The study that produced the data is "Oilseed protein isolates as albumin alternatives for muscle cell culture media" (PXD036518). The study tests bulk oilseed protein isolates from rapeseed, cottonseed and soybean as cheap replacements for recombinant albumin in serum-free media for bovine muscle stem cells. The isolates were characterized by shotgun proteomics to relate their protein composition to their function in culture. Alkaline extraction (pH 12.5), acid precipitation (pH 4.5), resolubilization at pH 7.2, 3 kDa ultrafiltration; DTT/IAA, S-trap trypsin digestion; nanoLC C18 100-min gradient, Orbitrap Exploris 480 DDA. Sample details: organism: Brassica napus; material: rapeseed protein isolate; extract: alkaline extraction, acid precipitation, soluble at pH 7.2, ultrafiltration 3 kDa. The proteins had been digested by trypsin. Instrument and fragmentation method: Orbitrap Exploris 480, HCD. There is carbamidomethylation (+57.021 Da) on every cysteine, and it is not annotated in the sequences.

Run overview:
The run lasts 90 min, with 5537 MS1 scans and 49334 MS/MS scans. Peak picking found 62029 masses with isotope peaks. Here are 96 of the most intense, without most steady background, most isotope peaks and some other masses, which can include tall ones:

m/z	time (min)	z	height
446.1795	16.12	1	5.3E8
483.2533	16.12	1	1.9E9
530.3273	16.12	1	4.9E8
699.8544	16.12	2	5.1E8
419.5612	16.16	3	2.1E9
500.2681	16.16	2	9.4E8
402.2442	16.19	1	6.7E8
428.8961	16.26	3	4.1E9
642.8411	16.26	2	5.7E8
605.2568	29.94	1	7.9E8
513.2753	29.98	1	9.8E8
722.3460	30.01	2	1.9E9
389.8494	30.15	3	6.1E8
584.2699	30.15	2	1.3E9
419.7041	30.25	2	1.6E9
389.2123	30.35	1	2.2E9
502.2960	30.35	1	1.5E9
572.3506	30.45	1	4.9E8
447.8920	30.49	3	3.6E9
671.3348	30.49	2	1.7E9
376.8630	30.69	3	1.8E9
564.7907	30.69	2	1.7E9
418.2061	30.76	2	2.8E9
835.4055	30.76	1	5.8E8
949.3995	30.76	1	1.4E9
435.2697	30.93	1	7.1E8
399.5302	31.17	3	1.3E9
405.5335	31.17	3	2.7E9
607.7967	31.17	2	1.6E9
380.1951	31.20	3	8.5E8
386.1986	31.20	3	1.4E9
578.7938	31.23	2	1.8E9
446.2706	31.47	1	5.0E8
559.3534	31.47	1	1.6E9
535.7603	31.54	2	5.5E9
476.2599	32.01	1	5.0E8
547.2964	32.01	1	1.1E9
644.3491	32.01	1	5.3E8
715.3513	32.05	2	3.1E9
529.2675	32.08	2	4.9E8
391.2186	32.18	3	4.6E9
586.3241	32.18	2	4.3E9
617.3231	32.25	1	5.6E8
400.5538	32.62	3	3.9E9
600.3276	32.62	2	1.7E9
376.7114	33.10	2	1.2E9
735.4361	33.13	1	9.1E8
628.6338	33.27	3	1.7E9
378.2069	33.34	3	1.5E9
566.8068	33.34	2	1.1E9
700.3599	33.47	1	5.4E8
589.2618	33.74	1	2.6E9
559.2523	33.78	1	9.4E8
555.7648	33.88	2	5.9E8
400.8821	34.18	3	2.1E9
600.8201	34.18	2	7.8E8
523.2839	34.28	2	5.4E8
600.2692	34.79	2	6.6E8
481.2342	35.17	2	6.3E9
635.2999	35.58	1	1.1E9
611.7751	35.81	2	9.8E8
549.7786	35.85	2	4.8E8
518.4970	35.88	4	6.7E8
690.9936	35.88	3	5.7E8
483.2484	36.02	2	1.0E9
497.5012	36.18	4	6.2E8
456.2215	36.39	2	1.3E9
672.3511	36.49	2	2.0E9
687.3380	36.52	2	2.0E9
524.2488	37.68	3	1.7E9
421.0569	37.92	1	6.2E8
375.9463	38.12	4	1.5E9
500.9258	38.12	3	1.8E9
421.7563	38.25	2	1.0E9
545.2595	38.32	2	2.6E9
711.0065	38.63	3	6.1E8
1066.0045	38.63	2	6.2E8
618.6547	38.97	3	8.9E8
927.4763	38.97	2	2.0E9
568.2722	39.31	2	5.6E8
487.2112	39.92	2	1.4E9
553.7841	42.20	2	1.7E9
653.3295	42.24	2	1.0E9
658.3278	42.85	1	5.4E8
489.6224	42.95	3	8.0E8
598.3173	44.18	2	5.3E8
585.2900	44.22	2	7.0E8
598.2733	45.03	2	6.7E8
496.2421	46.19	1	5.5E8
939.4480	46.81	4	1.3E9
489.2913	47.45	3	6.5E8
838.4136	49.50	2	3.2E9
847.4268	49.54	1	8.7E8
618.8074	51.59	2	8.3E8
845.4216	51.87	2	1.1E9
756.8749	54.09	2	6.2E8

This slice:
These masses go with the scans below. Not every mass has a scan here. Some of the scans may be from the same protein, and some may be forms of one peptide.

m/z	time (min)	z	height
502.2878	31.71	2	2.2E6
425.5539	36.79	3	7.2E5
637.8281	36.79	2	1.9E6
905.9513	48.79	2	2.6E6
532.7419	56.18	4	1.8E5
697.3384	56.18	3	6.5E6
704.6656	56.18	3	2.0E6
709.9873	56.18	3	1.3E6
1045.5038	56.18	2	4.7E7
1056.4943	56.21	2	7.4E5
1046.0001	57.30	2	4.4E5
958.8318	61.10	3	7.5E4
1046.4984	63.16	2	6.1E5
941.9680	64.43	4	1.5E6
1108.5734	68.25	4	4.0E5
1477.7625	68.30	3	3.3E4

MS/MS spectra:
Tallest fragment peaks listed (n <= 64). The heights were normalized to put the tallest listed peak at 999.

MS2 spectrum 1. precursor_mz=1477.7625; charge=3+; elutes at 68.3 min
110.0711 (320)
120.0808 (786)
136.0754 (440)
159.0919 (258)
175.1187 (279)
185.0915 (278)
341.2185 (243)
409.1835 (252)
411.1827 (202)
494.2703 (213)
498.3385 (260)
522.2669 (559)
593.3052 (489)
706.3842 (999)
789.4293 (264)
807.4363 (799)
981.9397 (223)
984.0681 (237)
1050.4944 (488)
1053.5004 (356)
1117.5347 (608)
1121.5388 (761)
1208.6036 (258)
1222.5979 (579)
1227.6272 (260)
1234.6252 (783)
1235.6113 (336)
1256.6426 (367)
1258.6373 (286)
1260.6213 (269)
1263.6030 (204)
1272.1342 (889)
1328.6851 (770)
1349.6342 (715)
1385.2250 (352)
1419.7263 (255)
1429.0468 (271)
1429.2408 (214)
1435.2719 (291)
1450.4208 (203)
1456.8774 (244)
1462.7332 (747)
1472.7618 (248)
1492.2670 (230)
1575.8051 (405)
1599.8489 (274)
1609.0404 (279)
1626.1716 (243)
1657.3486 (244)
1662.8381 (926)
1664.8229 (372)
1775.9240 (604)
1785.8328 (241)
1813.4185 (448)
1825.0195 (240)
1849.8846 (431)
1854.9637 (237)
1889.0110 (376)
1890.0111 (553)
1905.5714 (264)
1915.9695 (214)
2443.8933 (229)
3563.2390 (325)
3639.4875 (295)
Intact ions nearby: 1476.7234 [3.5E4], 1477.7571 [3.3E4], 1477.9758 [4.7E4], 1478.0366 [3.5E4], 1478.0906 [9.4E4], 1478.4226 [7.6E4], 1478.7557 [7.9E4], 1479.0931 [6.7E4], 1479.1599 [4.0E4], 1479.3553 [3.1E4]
Peptide candidates:
#1 HGDVIAITPGSAHWIYNTGDQPLVIISLLDIANYQNQLDR, 0.90
From: 11S globulin (BnaA08g13680D, A0A078FMU9)
Interpreted peaks:
mz,ion
706.38,b7
1662.84,y14
1272.13,b24²⁺
807.44,b8
1234.63,y10
1328.69,b25²⁺
1121.54,y9
1462.73,y12
1349.63,y11
1117.53,b21²⁺
1775.92,y15
1222.60,b23²⁺
522.27,b5
1890.01,y16 iso1
593.31,b6
1050.49,y8
136.08,imm. Y
1575.81,y13
1889.01,y16
1256.64,b13
1053.50,b20²⁺
1385.23,b26²⁺
110.07,imm. H
175.12,y1
789.43,b8-H2O
159.09,imm. W
1419.73,b27-H2O²⁺
409.18,b4
1854.96,y33-NH3²⁺
1915.97,b18-H2O
494.27,a5
1263.60,b24-NH3²⁺

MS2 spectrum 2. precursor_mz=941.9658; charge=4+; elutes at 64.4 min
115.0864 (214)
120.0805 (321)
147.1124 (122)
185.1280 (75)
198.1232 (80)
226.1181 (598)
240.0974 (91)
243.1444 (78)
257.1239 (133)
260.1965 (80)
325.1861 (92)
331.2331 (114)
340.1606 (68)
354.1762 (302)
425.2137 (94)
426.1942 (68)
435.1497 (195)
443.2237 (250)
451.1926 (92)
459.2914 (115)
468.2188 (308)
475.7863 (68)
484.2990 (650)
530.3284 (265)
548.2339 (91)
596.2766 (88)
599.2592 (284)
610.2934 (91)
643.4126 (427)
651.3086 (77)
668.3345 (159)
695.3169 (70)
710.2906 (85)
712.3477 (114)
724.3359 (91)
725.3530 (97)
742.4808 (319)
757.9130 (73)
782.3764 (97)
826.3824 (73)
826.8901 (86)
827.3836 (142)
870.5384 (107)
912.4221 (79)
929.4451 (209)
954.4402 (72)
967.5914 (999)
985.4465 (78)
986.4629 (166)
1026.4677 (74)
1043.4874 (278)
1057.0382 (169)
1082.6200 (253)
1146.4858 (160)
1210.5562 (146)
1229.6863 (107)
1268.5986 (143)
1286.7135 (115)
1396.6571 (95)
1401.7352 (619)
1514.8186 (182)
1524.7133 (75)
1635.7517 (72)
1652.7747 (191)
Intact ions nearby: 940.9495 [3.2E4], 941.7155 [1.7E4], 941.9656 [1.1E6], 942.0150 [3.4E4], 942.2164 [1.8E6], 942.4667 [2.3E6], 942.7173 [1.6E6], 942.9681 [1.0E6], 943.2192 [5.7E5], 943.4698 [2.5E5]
Peptide candidates:
#1 LAGSNPQGGFGGPQQQQPQQNMLN[+0.9840]GFDPQVLAQALK, 0.90
From: 11S globulin (BnaA08g13680D, A0A078FMU9)
Interpreted peaks:
mz,ion
967.59,y9
484.30,y9²⁺
1401.74,y13
226.12,int PQ
643.41,y6
120.08,imm. F
742.48,y7
468.22,int PQQN
354.18,int PQQ
599.26,int PQQNM
1043.49,b12
530.33,y5
1082.62,y10
443.22,b5
929.45,b10
435.15,int N[+0.9840]GFD
1652.77,b17
1514.82,y14
1057.04,y19²⁺
986.46,b11
668.33,b7
1268.60,b14
257.12,int QQ
147.11,y1
459.29,y4
1286.71,y12
712.35,int PQQNML
331.23,y3
1229.69,y11
870.54,y8
725.35,b8
782.38,b9
1396.66,b15
425.21,b5-H2O
325.19,int PQV
610.29,int PQQQQ
260.20,y2
198.12,int PQ-CO
912.42,b10-NH3
651.31,b7-NH3
185.13,b2
1524.71,b16
1026.47,b12-NH3
757.91,y14²⁺
1635.75,b17-NH3
340.16,int NPQ
475.79,y9-NH3²⁺
426.19,b5-NH3

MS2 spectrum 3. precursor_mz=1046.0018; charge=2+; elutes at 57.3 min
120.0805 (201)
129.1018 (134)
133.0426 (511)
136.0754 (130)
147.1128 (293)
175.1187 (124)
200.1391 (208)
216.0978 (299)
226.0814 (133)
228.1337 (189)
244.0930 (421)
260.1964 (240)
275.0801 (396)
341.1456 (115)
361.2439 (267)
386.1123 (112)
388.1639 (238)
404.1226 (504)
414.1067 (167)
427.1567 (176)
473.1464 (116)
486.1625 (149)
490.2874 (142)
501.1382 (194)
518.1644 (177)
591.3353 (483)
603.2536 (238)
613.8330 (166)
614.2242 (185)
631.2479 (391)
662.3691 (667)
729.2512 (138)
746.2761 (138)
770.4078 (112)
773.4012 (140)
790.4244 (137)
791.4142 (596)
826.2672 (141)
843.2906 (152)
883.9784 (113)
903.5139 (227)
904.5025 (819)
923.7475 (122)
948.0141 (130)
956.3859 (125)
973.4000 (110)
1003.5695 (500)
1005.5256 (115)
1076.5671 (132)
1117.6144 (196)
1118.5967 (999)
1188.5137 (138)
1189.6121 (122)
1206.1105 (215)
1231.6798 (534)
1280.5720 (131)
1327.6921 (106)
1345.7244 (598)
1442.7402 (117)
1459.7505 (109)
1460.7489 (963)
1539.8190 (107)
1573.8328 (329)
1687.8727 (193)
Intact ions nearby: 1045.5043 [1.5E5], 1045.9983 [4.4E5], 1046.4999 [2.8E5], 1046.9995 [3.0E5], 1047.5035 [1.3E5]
Peptide candidates:
#1 NECNLDNLDVLQ[+0.9840]ATETIK, 0.98
From: 11S globulin (BnaA08g13680D, A0A078FMU9)
Interpreted peaks:
mz,ion
1118.60,y10
1460.75,y13
904.50,y8
662.37,y6
1345.72,y12
791.41,y7
1231.68,y11
133.04,imm. C(cam)
404.12,b3
1003.57,y9
591.34,y5
244.09,b2
275.08,int CN
631.25,b5
1573.83,y14
216.10,a2
147.11,y1
361.24,y3
260.20,y2
388.16,int CNL
603.25,a5
200.14,int NL-CO
501.14,b4-NH3
1687.87,y15
228.13,int NL
614.22,b5-NH3
518.16,b4
843.29,b7-NH3
490.29,y4
773.40,y7-H2O
746.28,b6
729.25,b6-NH3
129.10,y1-H2O
226.08,b2-H2O
956.39,b8-NH3
1442.74,y13-H2O
386.11,b3-H2O
973.40,b8

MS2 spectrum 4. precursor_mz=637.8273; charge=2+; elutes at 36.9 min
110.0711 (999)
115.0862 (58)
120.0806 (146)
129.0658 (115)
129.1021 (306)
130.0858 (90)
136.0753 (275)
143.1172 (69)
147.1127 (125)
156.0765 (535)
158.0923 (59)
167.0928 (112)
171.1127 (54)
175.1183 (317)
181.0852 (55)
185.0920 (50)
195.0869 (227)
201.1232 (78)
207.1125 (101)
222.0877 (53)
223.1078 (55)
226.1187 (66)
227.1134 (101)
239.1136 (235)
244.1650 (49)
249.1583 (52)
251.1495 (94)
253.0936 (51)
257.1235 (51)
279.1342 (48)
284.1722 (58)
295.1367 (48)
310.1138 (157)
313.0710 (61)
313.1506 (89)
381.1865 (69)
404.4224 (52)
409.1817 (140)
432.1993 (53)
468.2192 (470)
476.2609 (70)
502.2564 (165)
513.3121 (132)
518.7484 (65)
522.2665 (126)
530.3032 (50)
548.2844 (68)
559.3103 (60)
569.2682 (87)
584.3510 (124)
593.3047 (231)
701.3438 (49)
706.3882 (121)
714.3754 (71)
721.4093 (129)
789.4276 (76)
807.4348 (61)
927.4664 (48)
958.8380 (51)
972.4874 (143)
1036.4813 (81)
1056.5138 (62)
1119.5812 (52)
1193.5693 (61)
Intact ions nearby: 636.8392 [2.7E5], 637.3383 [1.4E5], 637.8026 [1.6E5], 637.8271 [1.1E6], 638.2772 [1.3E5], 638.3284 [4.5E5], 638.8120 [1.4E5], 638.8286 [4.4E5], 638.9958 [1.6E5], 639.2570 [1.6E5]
Compared with scan 1, this peptide measures about 3156.63 Da lighter. Shared peaks include scan 1's b4, b5, b6, b7 and b8.
Peptide candidates:
#1 HGDVIAITPGSAH, 0.99
From: 11S globulin (BnaA08g13680D, A0A078FMU9)
Interpreted peaks:
mz,ion
110.07,imm. H
156.08,y1
468.22,y5
593.30,b6
195.09,b2
310.11,b3
409.18,b4
522.27,b5
706.39,b7
167.09,a2
227.11,y2
313.15,int PGSA
569.27,y6
789.43,b8-H2O
381.19,a4
807.43,b8
1119.58,b12

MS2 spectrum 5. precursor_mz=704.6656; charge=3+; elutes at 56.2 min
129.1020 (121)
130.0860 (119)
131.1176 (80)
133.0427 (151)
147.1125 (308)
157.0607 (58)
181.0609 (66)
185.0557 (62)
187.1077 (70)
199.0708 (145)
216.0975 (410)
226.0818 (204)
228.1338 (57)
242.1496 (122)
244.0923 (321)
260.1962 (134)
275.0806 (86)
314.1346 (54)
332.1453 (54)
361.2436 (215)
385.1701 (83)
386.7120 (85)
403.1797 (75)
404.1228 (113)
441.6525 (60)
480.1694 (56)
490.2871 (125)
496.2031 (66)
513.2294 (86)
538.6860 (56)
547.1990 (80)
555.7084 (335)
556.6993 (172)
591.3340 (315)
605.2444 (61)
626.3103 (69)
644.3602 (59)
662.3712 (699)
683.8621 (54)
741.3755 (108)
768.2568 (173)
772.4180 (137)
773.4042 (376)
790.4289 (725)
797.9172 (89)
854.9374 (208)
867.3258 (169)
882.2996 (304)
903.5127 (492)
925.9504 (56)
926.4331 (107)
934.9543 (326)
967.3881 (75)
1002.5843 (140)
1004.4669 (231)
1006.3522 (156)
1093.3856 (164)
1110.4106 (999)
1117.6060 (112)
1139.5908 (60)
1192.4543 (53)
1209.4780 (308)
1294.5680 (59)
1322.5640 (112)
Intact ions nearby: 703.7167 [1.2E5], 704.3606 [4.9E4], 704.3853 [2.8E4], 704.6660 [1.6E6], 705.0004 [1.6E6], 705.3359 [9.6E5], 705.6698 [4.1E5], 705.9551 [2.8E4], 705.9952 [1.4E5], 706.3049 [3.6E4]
Against scan 3, the neutral mass is about 20.99 Da heavier. The peaks in common include scan 3's b2, b3, y1, y2, y3, y4, y5 and y6.
Peptide candidates:
#1 NECNLDNLDVLQATETIK plus a sodium ion in place of a proton (+21.982 Da), site not determined, 0.90
From: 11S globulin (BnaA08g13680D, A0A078FMU9)
Interpreted peaks:
mz,ion
1110.41,b9
790.43,y7
662.37,y6
903.51,y8
216.10,a2
773.40,y7-NH3
934.95,y16²⁺
244.09,b2
591.33,y5
1209.48,b10
147.11,y1
882.30,b7
361.24,y3
854.94,y15²⁺
226.08,b2-H2O
768.26,b6
1093.39,b9-NH3
133.04,imm. C(cam)
1002.58,y9
772.42,y7-H2O
260.20,y2
490.29,y4
242.15,int LQ
129.10,y1-H2O
130.09,y1-NH3
404.12,b3
1117.61,y10
1322.56,b11
741.38,y13²⁺
926.43,y16-NH3²⁺
797.92,y14²⁺
275.08,int CN
386.71,y7-H2O²⁺
403.18,int ATET
644.36,y6-H2O
1294.57,a11
228.13,int NL
480.17,int D[+21.9819]NLD
925.95,y16-H2O²⁺
332.15,int TET
314.13,int TET-H2O
1192.45,b10-NH3

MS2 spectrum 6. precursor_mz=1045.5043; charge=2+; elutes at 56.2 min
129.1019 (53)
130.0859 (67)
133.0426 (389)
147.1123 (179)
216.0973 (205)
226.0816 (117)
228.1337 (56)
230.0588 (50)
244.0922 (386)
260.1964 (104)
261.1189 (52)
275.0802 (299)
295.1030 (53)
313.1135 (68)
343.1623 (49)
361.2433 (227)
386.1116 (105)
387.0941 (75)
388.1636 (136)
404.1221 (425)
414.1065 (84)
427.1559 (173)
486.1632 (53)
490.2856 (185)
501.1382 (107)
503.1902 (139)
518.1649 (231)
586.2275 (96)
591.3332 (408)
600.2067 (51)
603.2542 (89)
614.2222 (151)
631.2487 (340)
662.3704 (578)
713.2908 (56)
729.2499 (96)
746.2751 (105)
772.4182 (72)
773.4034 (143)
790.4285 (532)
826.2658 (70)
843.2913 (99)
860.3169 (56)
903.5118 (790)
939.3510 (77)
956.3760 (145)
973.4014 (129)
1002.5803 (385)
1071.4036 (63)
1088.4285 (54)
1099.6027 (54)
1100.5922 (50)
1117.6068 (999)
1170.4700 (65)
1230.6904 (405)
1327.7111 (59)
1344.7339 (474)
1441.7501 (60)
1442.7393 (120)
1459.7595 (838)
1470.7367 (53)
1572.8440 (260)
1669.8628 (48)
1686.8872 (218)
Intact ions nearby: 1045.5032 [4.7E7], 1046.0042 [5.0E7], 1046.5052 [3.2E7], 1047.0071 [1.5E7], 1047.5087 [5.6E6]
Compared with scan 3, the neutral mass is about 0.99 Da lighter. Recurring here: scan 3's b6, b8, y1, y2, y3, y4, y5 and y6. Moved by the same mass: that scan's y7 to 790.43, y8 to 903.51, y9 to 1002.58, y10 to 1117.61, y11 to 1230.69.
Peptide candidates:
#1 NECNLDNLDVLQATETIK, 0.99
From: 11S globulin (BnaA08g13680D, A0A078FMU9)
Interpreted peaks:
mz,ion
1117.61,y10
1459.76,y13
903.51,y8
662.37,y6
790.43,y7
1344.73,y12
404.12,b3
591.33,y5
1230.69,y11
133.04,imm. C(cam)
244.09,b2
1002.58,y9
631.25,b5
275.08,int CN
1572.84,y14
518.16,b4
361.24,y3
1686.89,y15
216.10,a2
490.29,y4
147.11,y1
614.22,b5-NH3
956.38,b8-NH3
773.40,y7-NH3
503.19,int CNLD
388.16,int CNL
973.40,b8
1442.74,y13-NH3
226.08,b2-H2O
501.14,b4-NH3
386.11,b3-H2O
746.28,b6
260.20,y2
843.29,b7-NH3
729.25,b6-NH3
603.25,a5
387.09,b3-NH3
772.42,y7-H2O
130.09,y1-NH3
1170.47,b10-NH3
1071.40,b9-NH3
1441.75,y13-H2O
1327.71,y12-NH3
228.13,int NL
860.32,b7
1088.43,b9
1099.60,y10-H2O
129.10,y1-H2O
343.16,int NLD
1669.86,y15-NH3

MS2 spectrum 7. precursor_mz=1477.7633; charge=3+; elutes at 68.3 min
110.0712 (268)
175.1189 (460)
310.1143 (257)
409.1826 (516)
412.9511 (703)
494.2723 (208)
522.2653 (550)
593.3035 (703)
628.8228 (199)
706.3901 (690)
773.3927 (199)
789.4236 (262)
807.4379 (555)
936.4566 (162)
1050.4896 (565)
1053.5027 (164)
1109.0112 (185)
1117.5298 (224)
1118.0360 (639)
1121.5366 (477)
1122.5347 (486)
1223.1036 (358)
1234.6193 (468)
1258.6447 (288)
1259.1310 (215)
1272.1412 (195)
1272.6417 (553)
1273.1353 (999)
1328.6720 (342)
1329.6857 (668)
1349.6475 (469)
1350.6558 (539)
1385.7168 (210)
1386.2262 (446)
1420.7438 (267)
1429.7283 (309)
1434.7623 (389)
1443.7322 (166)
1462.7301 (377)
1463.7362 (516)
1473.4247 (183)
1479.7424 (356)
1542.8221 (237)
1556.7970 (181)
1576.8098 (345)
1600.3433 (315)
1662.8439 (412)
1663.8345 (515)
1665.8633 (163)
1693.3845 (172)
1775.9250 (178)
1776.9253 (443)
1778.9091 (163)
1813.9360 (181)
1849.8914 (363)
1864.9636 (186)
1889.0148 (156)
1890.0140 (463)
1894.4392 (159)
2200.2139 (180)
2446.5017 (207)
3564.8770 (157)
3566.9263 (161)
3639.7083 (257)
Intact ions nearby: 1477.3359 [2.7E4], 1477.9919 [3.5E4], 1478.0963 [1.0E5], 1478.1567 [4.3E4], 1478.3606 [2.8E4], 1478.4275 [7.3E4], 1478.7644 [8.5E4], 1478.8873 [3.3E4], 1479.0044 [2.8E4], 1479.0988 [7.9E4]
Same precursor as scan 1 and at about the same time. Recurring here: that scan's y8, y9, y10, y11, y12, y14, y15 and y16.
Peptide candidates:
#1 HGDVIAITPGSAHWIYNTGDQPLVIISLLDIANYQNQLDR, 0.99
From: 11S globulin (BnaA08g13680D, A0A078FMU9)
Interpreted peaks:
mz,ion
1273.14,b24²⁺ iso2
593.30,b6
706.39,b7
1050.49,y8
807.44,b8
1272.64,b24²⁺ iso1
522.27,b5
1350.66,y11 iso1
409.18,b4
1463.74,y12 iso1
1663.83,y14 iso1
1122.53,y9 iso1
1121.54,y9
1349.65,y11
1234.62,y10
175.12,y1
1662.84,y14
1462.73,y12
1328.67,b25²⁺
1429.73,y25-H2O²⁺
110.07,imm. H
789.42,b8-H2O
310.11,b3
1117.53,b21²⁺
494.27,a5
773.39,y6
628.82,b13²⁺
1272.14,b24²⁺
1109.01,b21-NH3²⁺
1775.93,y15
1053.50,b20²⁺
936.46,y7
1889.01,y16

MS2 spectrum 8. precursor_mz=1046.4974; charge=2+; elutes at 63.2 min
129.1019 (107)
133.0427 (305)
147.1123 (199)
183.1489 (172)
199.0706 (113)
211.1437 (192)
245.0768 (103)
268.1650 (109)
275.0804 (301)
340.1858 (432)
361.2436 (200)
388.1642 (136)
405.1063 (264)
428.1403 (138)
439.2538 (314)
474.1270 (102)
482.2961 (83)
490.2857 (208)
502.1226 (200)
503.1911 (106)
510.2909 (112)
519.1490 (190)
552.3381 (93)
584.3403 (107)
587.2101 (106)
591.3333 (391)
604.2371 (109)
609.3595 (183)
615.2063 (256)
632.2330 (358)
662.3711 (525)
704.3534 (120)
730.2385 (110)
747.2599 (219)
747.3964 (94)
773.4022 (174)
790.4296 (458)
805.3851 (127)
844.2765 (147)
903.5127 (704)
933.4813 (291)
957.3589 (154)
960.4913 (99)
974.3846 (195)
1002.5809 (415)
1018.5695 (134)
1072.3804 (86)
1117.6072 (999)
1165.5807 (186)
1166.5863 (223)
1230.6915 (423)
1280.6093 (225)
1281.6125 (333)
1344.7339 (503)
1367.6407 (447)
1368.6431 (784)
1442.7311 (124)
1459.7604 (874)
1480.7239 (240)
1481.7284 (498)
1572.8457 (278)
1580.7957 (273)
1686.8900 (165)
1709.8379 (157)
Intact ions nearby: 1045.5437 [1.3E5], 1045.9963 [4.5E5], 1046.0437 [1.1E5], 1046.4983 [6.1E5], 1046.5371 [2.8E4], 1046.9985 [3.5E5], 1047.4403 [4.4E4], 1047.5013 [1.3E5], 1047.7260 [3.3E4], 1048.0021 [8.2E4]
Peptide candidates:
#1 N[+0.9840]ECNLDNLDVLQATETIK with an M+1 precursor, 0.90
From: 11S globulin (BnaA08g13680D, A0A078FMU9)
Interpreted peaks:
mz,ion
1117.61,y10
1459.76,y13
903.51,y8
662.37,y6
1344.73,y12
790.43,y7
1230.69,y11
1002.58,y9
591.33,y5
632.23,b5
133.04,imm. C(cam)
275.08,int CN
1572.85,y14
405.11,b3
615.21,b5-NH3
747.26,b6
490.29,y4
361.24,y3
502.12,b4-NH3
147.11,y1
974.38,b8
519.15,b4
773.40,y7-NH3
1686.89,y15
957.36,b8-NH3
844.28,b7-NH3
388.16,int CNL
1442.73,y13-NH3
730.24,b6-NH3
604.24,a5
129.10,y1-H2O
503.19,int CNLD
245.08,b2
1072.38,b9-NH3

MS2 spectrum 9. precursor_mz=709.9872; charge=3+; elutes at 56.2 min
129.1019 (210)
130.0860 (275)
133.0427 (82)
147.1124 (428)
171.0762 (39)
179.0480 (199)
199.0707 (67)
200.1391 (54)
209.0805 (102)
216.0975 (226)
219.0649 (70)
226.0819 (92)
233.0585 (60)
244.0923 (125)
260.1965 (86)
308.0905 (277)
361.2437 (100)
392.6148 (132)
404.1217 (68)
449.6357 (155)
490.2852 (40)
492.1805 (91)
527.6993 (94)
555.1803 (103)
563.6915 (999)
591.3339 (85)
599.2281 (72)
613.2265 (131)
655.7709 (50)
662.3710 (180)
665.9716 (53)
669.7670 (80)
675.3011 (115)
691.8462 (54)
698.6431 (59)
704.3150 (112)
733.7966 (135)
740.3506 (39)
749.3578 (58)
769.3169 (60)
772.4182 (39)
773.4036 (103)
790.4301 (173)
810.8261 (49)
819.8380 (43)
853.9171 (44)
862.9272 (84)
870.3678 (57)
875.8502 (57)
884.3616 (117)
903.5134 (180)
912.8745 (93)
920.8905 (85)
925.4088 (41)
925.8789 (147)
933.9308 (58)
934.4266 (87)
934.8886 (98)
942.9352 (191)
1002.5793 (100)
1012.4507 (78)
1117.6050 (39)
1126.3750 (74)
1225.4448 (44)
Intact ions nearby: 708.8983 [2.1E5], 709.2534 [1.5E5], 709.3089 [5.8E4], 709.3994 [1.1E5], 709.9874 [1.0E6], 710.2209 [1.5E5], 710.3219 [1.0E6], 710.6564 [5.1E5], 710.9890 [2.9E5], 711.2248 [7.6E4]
Compared with scan 6, this peptide measures about 37.95 Da heavier. The peaks in common include that scan's y3, y4, y5, y6, y7, y8, y9 and y10. Shifted by that mass: scan 6's b9 to 1126.38.
Peptide candidates:
#1 NECNLDNLDVLQATETIK plus a calcium ion in place of two protons (+37.947 Da), site not determined, 0.90
From: 11S globulin (BnaA08g13680D, A0A078FMU9)
Interpreted peaks:
mz,ion
147.11,y1
130.09,y1-NH3
216.10,a2
129.10,y1-H2O
942.94,y16²⁺
662.37,y6
903.51,y8
790.43,y7
244.09,b2
704.32,precursor-NH3³⁺
773.40,y7-NH3
361.24,y3
1002.58,y9
226.08,b2-H2O
934.43,y16-NH3²⁺
260.20,y2
591.33,y5
862.93,y15²⁺
133.04,imm. C(cam)
1126.38,b9
404.12,b3
749.36,y13²⁺
933.93,y16-H2O²⁺
1225.44,b10
853.92,y15-H2O²⁺
490.29,y4
740.35,y13-H2O²⁺
1117.61,y10
772.42,y7-H2O

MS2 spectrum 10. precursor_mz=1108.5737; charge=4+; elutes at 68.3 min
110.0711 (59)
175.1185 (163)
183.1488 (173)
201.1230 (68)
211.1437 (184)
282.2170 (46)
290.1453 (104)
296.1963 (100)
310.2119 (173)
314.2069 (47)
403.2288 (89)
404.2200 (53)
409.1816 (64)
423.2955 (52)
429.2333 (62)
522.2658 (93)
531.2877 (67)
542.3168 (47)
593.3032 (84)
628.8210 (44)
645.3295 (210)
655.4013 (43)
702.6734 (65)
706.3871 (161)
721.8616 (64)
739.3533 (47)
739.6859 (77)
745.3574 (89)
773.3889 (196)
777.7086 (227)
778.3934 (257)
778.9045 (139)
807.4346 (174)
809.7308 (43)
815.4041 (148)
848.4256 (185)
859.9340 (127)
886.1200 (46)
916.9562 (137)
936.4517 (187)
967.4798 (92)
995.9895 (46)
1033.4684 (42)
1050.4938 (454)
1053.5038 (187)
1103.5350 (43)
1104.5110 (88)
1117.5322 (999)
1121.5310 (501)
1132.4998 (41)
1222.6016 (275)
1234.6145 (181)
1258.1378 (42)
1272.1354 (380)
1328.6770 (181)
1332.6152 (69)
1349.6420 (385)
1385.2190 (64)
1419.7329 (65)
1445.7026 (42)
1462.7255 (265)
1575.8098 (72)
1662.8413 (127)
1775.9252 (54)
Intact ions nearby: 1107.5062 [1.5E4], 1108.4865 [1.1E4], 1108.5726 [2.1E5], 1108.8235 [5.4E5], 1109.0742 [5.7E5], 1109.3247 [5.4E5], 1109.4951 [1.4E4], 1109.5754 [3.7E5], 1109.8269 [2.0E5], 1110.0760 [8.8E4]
The same neutral mass as scan 1, in a different charge state and at about the same time. The peaks in common include that scan's y8, y9, y10, y11, y12, y13, y14 and y15.
Peptide candidates:
#1 HGDVIAITPGSAHWIYNTGDQPLVIISLLDIANYQNQLDR, 0.99
From: 11S globulin (BnaA08g13680D, A0A078FMU9)
Interpreted peaks:
mz,ion
1117.53,b21²⁺
1121.53,y9
1050.49,y8
1349.64,y11
1272.14,b24²⁺
1222.60,b23²⁺
1462.73,y12
777.71,b22³⁺
645.33,y5
773.39,y6
936.45,y7
1053.50,b20²⁺
848.43,b24³⁺
211.14,int PL
1328.68,b25²⁺
1234.61,y10
807.43,b8
310.21,int PLV
183.15,int PL-CO
175.12,y1
706.39,b7
815.40,b23³⁺
916.96,b17²⁺
1662.84,y14
859.93,b16²⁺
290.15,y2
296.20,int IIS-H2O
522.27,b5
967.48,b18²⁺
745.36,b21³⁺
403.23,y3
1104.51,y9-NH3
593.30,b6
1575.81,y13
1332.62,y11-NH3
201.12,int IS
531.29,y4
702.67,b20³⁺
1419.73,b39³⁺
721.86,b14²⁺
409.18,b4
1385.22,b26²⁺
429.23,int SLLD
110.07,imm. H
1775.93,y15
404.22,b8²⁺
423.30,int PLVI
314.21,int IIS
886.12,b25³⁺
995.99,b19²⁺
628.82,b13²⁺
1445.70,y12-NH3
1033.47,y8-NH3

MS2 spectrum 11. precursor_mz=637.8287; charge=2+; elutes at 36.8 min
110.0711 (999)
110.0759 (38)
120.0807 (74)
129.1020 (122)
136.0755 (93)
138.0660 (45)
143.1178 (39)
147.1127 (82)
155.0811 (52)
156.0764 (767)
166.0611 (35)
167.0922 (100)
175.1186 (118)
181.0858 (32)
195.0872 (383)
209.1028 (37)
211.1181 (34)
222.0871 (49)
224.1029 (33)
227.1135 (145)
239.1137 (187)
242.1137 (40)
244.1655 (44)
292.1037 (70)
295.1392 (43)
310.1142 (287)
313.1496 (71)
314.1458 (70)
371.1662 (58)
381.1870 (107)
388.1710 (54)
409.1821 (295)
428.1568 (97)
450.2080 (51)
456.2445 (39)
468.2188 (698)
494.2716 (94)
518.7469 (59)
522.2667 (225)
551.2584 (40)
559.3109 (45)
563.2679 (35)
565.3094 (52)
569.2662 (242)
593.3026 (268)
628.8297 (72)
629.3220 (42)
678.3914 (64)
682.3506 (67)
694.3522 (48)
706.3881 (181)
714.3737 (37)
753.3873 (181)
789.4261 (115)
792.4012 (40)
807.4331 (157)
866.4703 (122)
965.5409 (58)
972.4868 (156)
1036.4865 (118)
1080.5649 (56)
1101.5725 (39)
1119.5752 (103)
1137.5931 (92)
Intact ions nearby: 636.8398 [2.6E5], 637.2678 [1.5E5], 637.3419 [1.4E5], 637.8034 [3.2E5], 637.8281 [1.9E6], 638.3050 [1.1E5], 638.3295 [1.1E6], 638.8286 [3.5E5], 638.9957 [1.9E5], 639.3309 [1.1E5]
Same precursor as scan 4 and at about the same time. Recurring here: scan 4's b6, b7, b8, b12, y1, y2, y5 and y6.
Peptide candidates:
#1 HGDVIAITPGSAH, 0.99
From: 11S globulin (BnaA08g13680D, A0A078FMU9)
Interpreted peaks:
mz,ion
110.07,imm. H
156.08,y1
468.22,y5
195.09,b2
409.18,b4
310.11,b3
593.30,b6
569.27,y6
522.27,b5
706.39,b7
753.39,y8
807.43,b8
227.11,y2
866.47,y9
789.43,b8-H2O
381.19,a4
1119.58,b12
167.09,a2
494.27,a5
1137.59,y12
313.15,int PGSA
314.15,y3
292.10,b3-H2O
682.35,y7
678.39,a7
965.54,y10
371.17,y4
1080.56,y11
565.31,a6
155.08,int PG
450.21,y5-H2O
138.07,y1-H2O
551.26,y6-H2O
242.11,int PGS
1101.57,b12-H2O
209.10,y2-H2O
224.10,int PGS-H2O

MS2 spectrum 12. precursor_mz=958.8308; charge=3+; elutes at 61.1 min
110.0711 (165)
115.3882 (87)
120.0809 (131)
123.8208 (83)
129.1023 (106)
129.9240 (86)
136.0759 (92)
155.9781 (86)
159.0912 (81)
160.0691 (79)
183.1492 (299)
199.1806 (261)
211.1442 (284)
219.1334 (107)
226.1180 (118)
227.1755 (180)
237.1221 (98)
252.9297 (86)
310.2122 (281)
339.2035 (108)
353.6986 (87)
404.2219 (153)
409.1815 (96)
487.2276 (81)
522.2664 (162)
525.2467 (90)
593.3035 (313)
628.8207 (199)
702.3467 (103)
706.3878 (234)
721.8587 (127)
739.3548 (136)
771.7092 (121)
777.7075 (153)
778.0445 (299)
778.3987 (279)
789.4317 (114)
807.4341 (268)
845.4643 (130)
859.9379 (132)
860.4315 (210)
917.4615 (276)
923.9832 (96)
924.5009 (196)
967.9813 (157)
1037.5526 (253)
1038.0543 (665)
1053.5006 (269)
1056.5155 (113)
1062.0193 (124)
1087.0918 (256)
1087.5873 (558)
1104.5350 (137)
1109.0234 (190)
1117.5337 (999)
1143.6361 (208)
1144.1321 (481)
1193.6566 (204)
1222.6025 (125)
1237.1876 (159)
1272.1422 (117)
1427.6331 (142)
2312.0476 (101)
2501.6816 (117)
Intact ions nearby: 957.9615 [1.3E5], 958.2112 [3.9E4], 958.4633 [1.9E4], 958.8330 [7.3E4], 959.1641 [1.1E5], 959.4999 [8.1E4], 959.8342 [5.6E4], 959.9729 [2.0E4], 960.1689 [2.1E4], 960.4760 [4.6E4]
Compared with scan 1, the neutral mass is about 1556.80 Da lighter. The peaks in common include scan 1's b5, b6, b7, b8, b20²⁺, b21²⁺, b23²⁺ and b24²⁺. Moved by the same mass: scan 1's y15 to 219.13 (y2 here).
Peptide candidates:
#1 HGDVIAITPGSAHWIYNTGDQPLVIIS, 0.99
From: 11S globulin (BnaA08g13680D, A0A078FMU9)
Interpreted peaks:
mz,ion
1117.53,b21²⁺
593.30,b6
310.21,int PLV
778.40,b15²⁺
1053.50,b20²⁺
807.43,b8
706.39,b7
628.82,b13²⁺
924.50,y9-NH3
1109.02,b21-NH3²⁺
110.07,imm. H
522.27,b5
404.22,b8²⁺
859.94,b16²⁺
721.86,b14²⁺
1222.60,b23²⁺
1272.14,b24²⁺
789.43,b8-H2O
339.20,int QPL
219.13,y2
409.18,b4
136.08,imm. Y
353.70,b7²⁺
159.09,imm. W

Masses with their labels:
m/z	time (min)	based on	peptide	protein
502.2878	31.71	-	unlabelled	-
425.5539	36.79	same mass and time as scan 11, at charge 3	HGDVIAITPGSAH	11S globulin (A0A078FMU9)
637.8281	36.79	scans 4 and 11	HGDVIAITPGSAH	11S globulin (A0A078FMU9)
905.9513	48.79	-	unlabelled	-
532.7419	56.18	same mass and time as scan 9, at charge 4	NECNLDNLDVLQATETIK with a calcium ion in place of two protons (+37.947 Da) (unlocalised)	11S globulin (A0A078FMU9)
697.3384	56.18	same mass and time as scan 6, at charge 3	NECNLDNLDVLQATETIK	11S globulin (A0A078FMU9)
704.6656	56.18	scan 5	NECNLDNLDVLQATETIK, carrying a sodium ion in place of a proton (+21.982 Da) at an undetermined site	11S globulin (A0A078FMU9)
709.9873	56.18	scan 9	NECNLDNLDVLQATETIK, carrying a calcium ion in place of two protons (+37.947 Da) at an undetermined site	11S globulin (A0A078FMU9)
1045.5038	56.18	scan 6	NECNLDNLDVLQATETIK	11S globulin (A0A078FMU9)
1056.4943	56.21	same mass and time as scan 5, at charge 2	NECNLDNLDVLQATETIK plus a sodium ion in place of a proton (+21.982 Da), site not determined	11S globulin (A0A078FMU9)
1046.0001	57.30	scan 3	NECNLDNLDVLQ[+0.9840]ATETIK	11S globulin (A0A078FMU9)
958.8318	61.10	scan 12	HGDVIAITPGSAHWIYNTGDQPLVIIS	11S globulin (A0A078FMU9)
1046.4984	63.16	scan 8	N[+0.9840]ECNLDNLDVLQATETIK with an M+1 precursor	11S globulin (A0A078FMU9)
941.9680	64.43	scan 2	LAGSNPQGGFGGPQQQQPQQNMLN[+0.9840]GFDPQVLAQALK	11S globulin (A0A078FMU9)
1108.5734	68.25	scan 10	HGDVIAITPGSAHWIYNTGDQPLVIISLLDIANYQNQLDR	11S globulin (A0A078FMU9)
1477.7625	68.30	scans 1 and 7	HGDVIAITPGSAHWIYNTGDQPLVIISLLDIANYQNQLDR	11S globulin (A0A078FMU9)

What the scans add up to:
- Scans 1, 2, 3, 4, 5, 6, 7, 8, 9, 10, 11 and 12: 5 peptides of 11S globulin (BnaA08g13680D, A0A078FMU9). These scans cover residues 35-52, 168-207 and 214-249 of its 493 residues.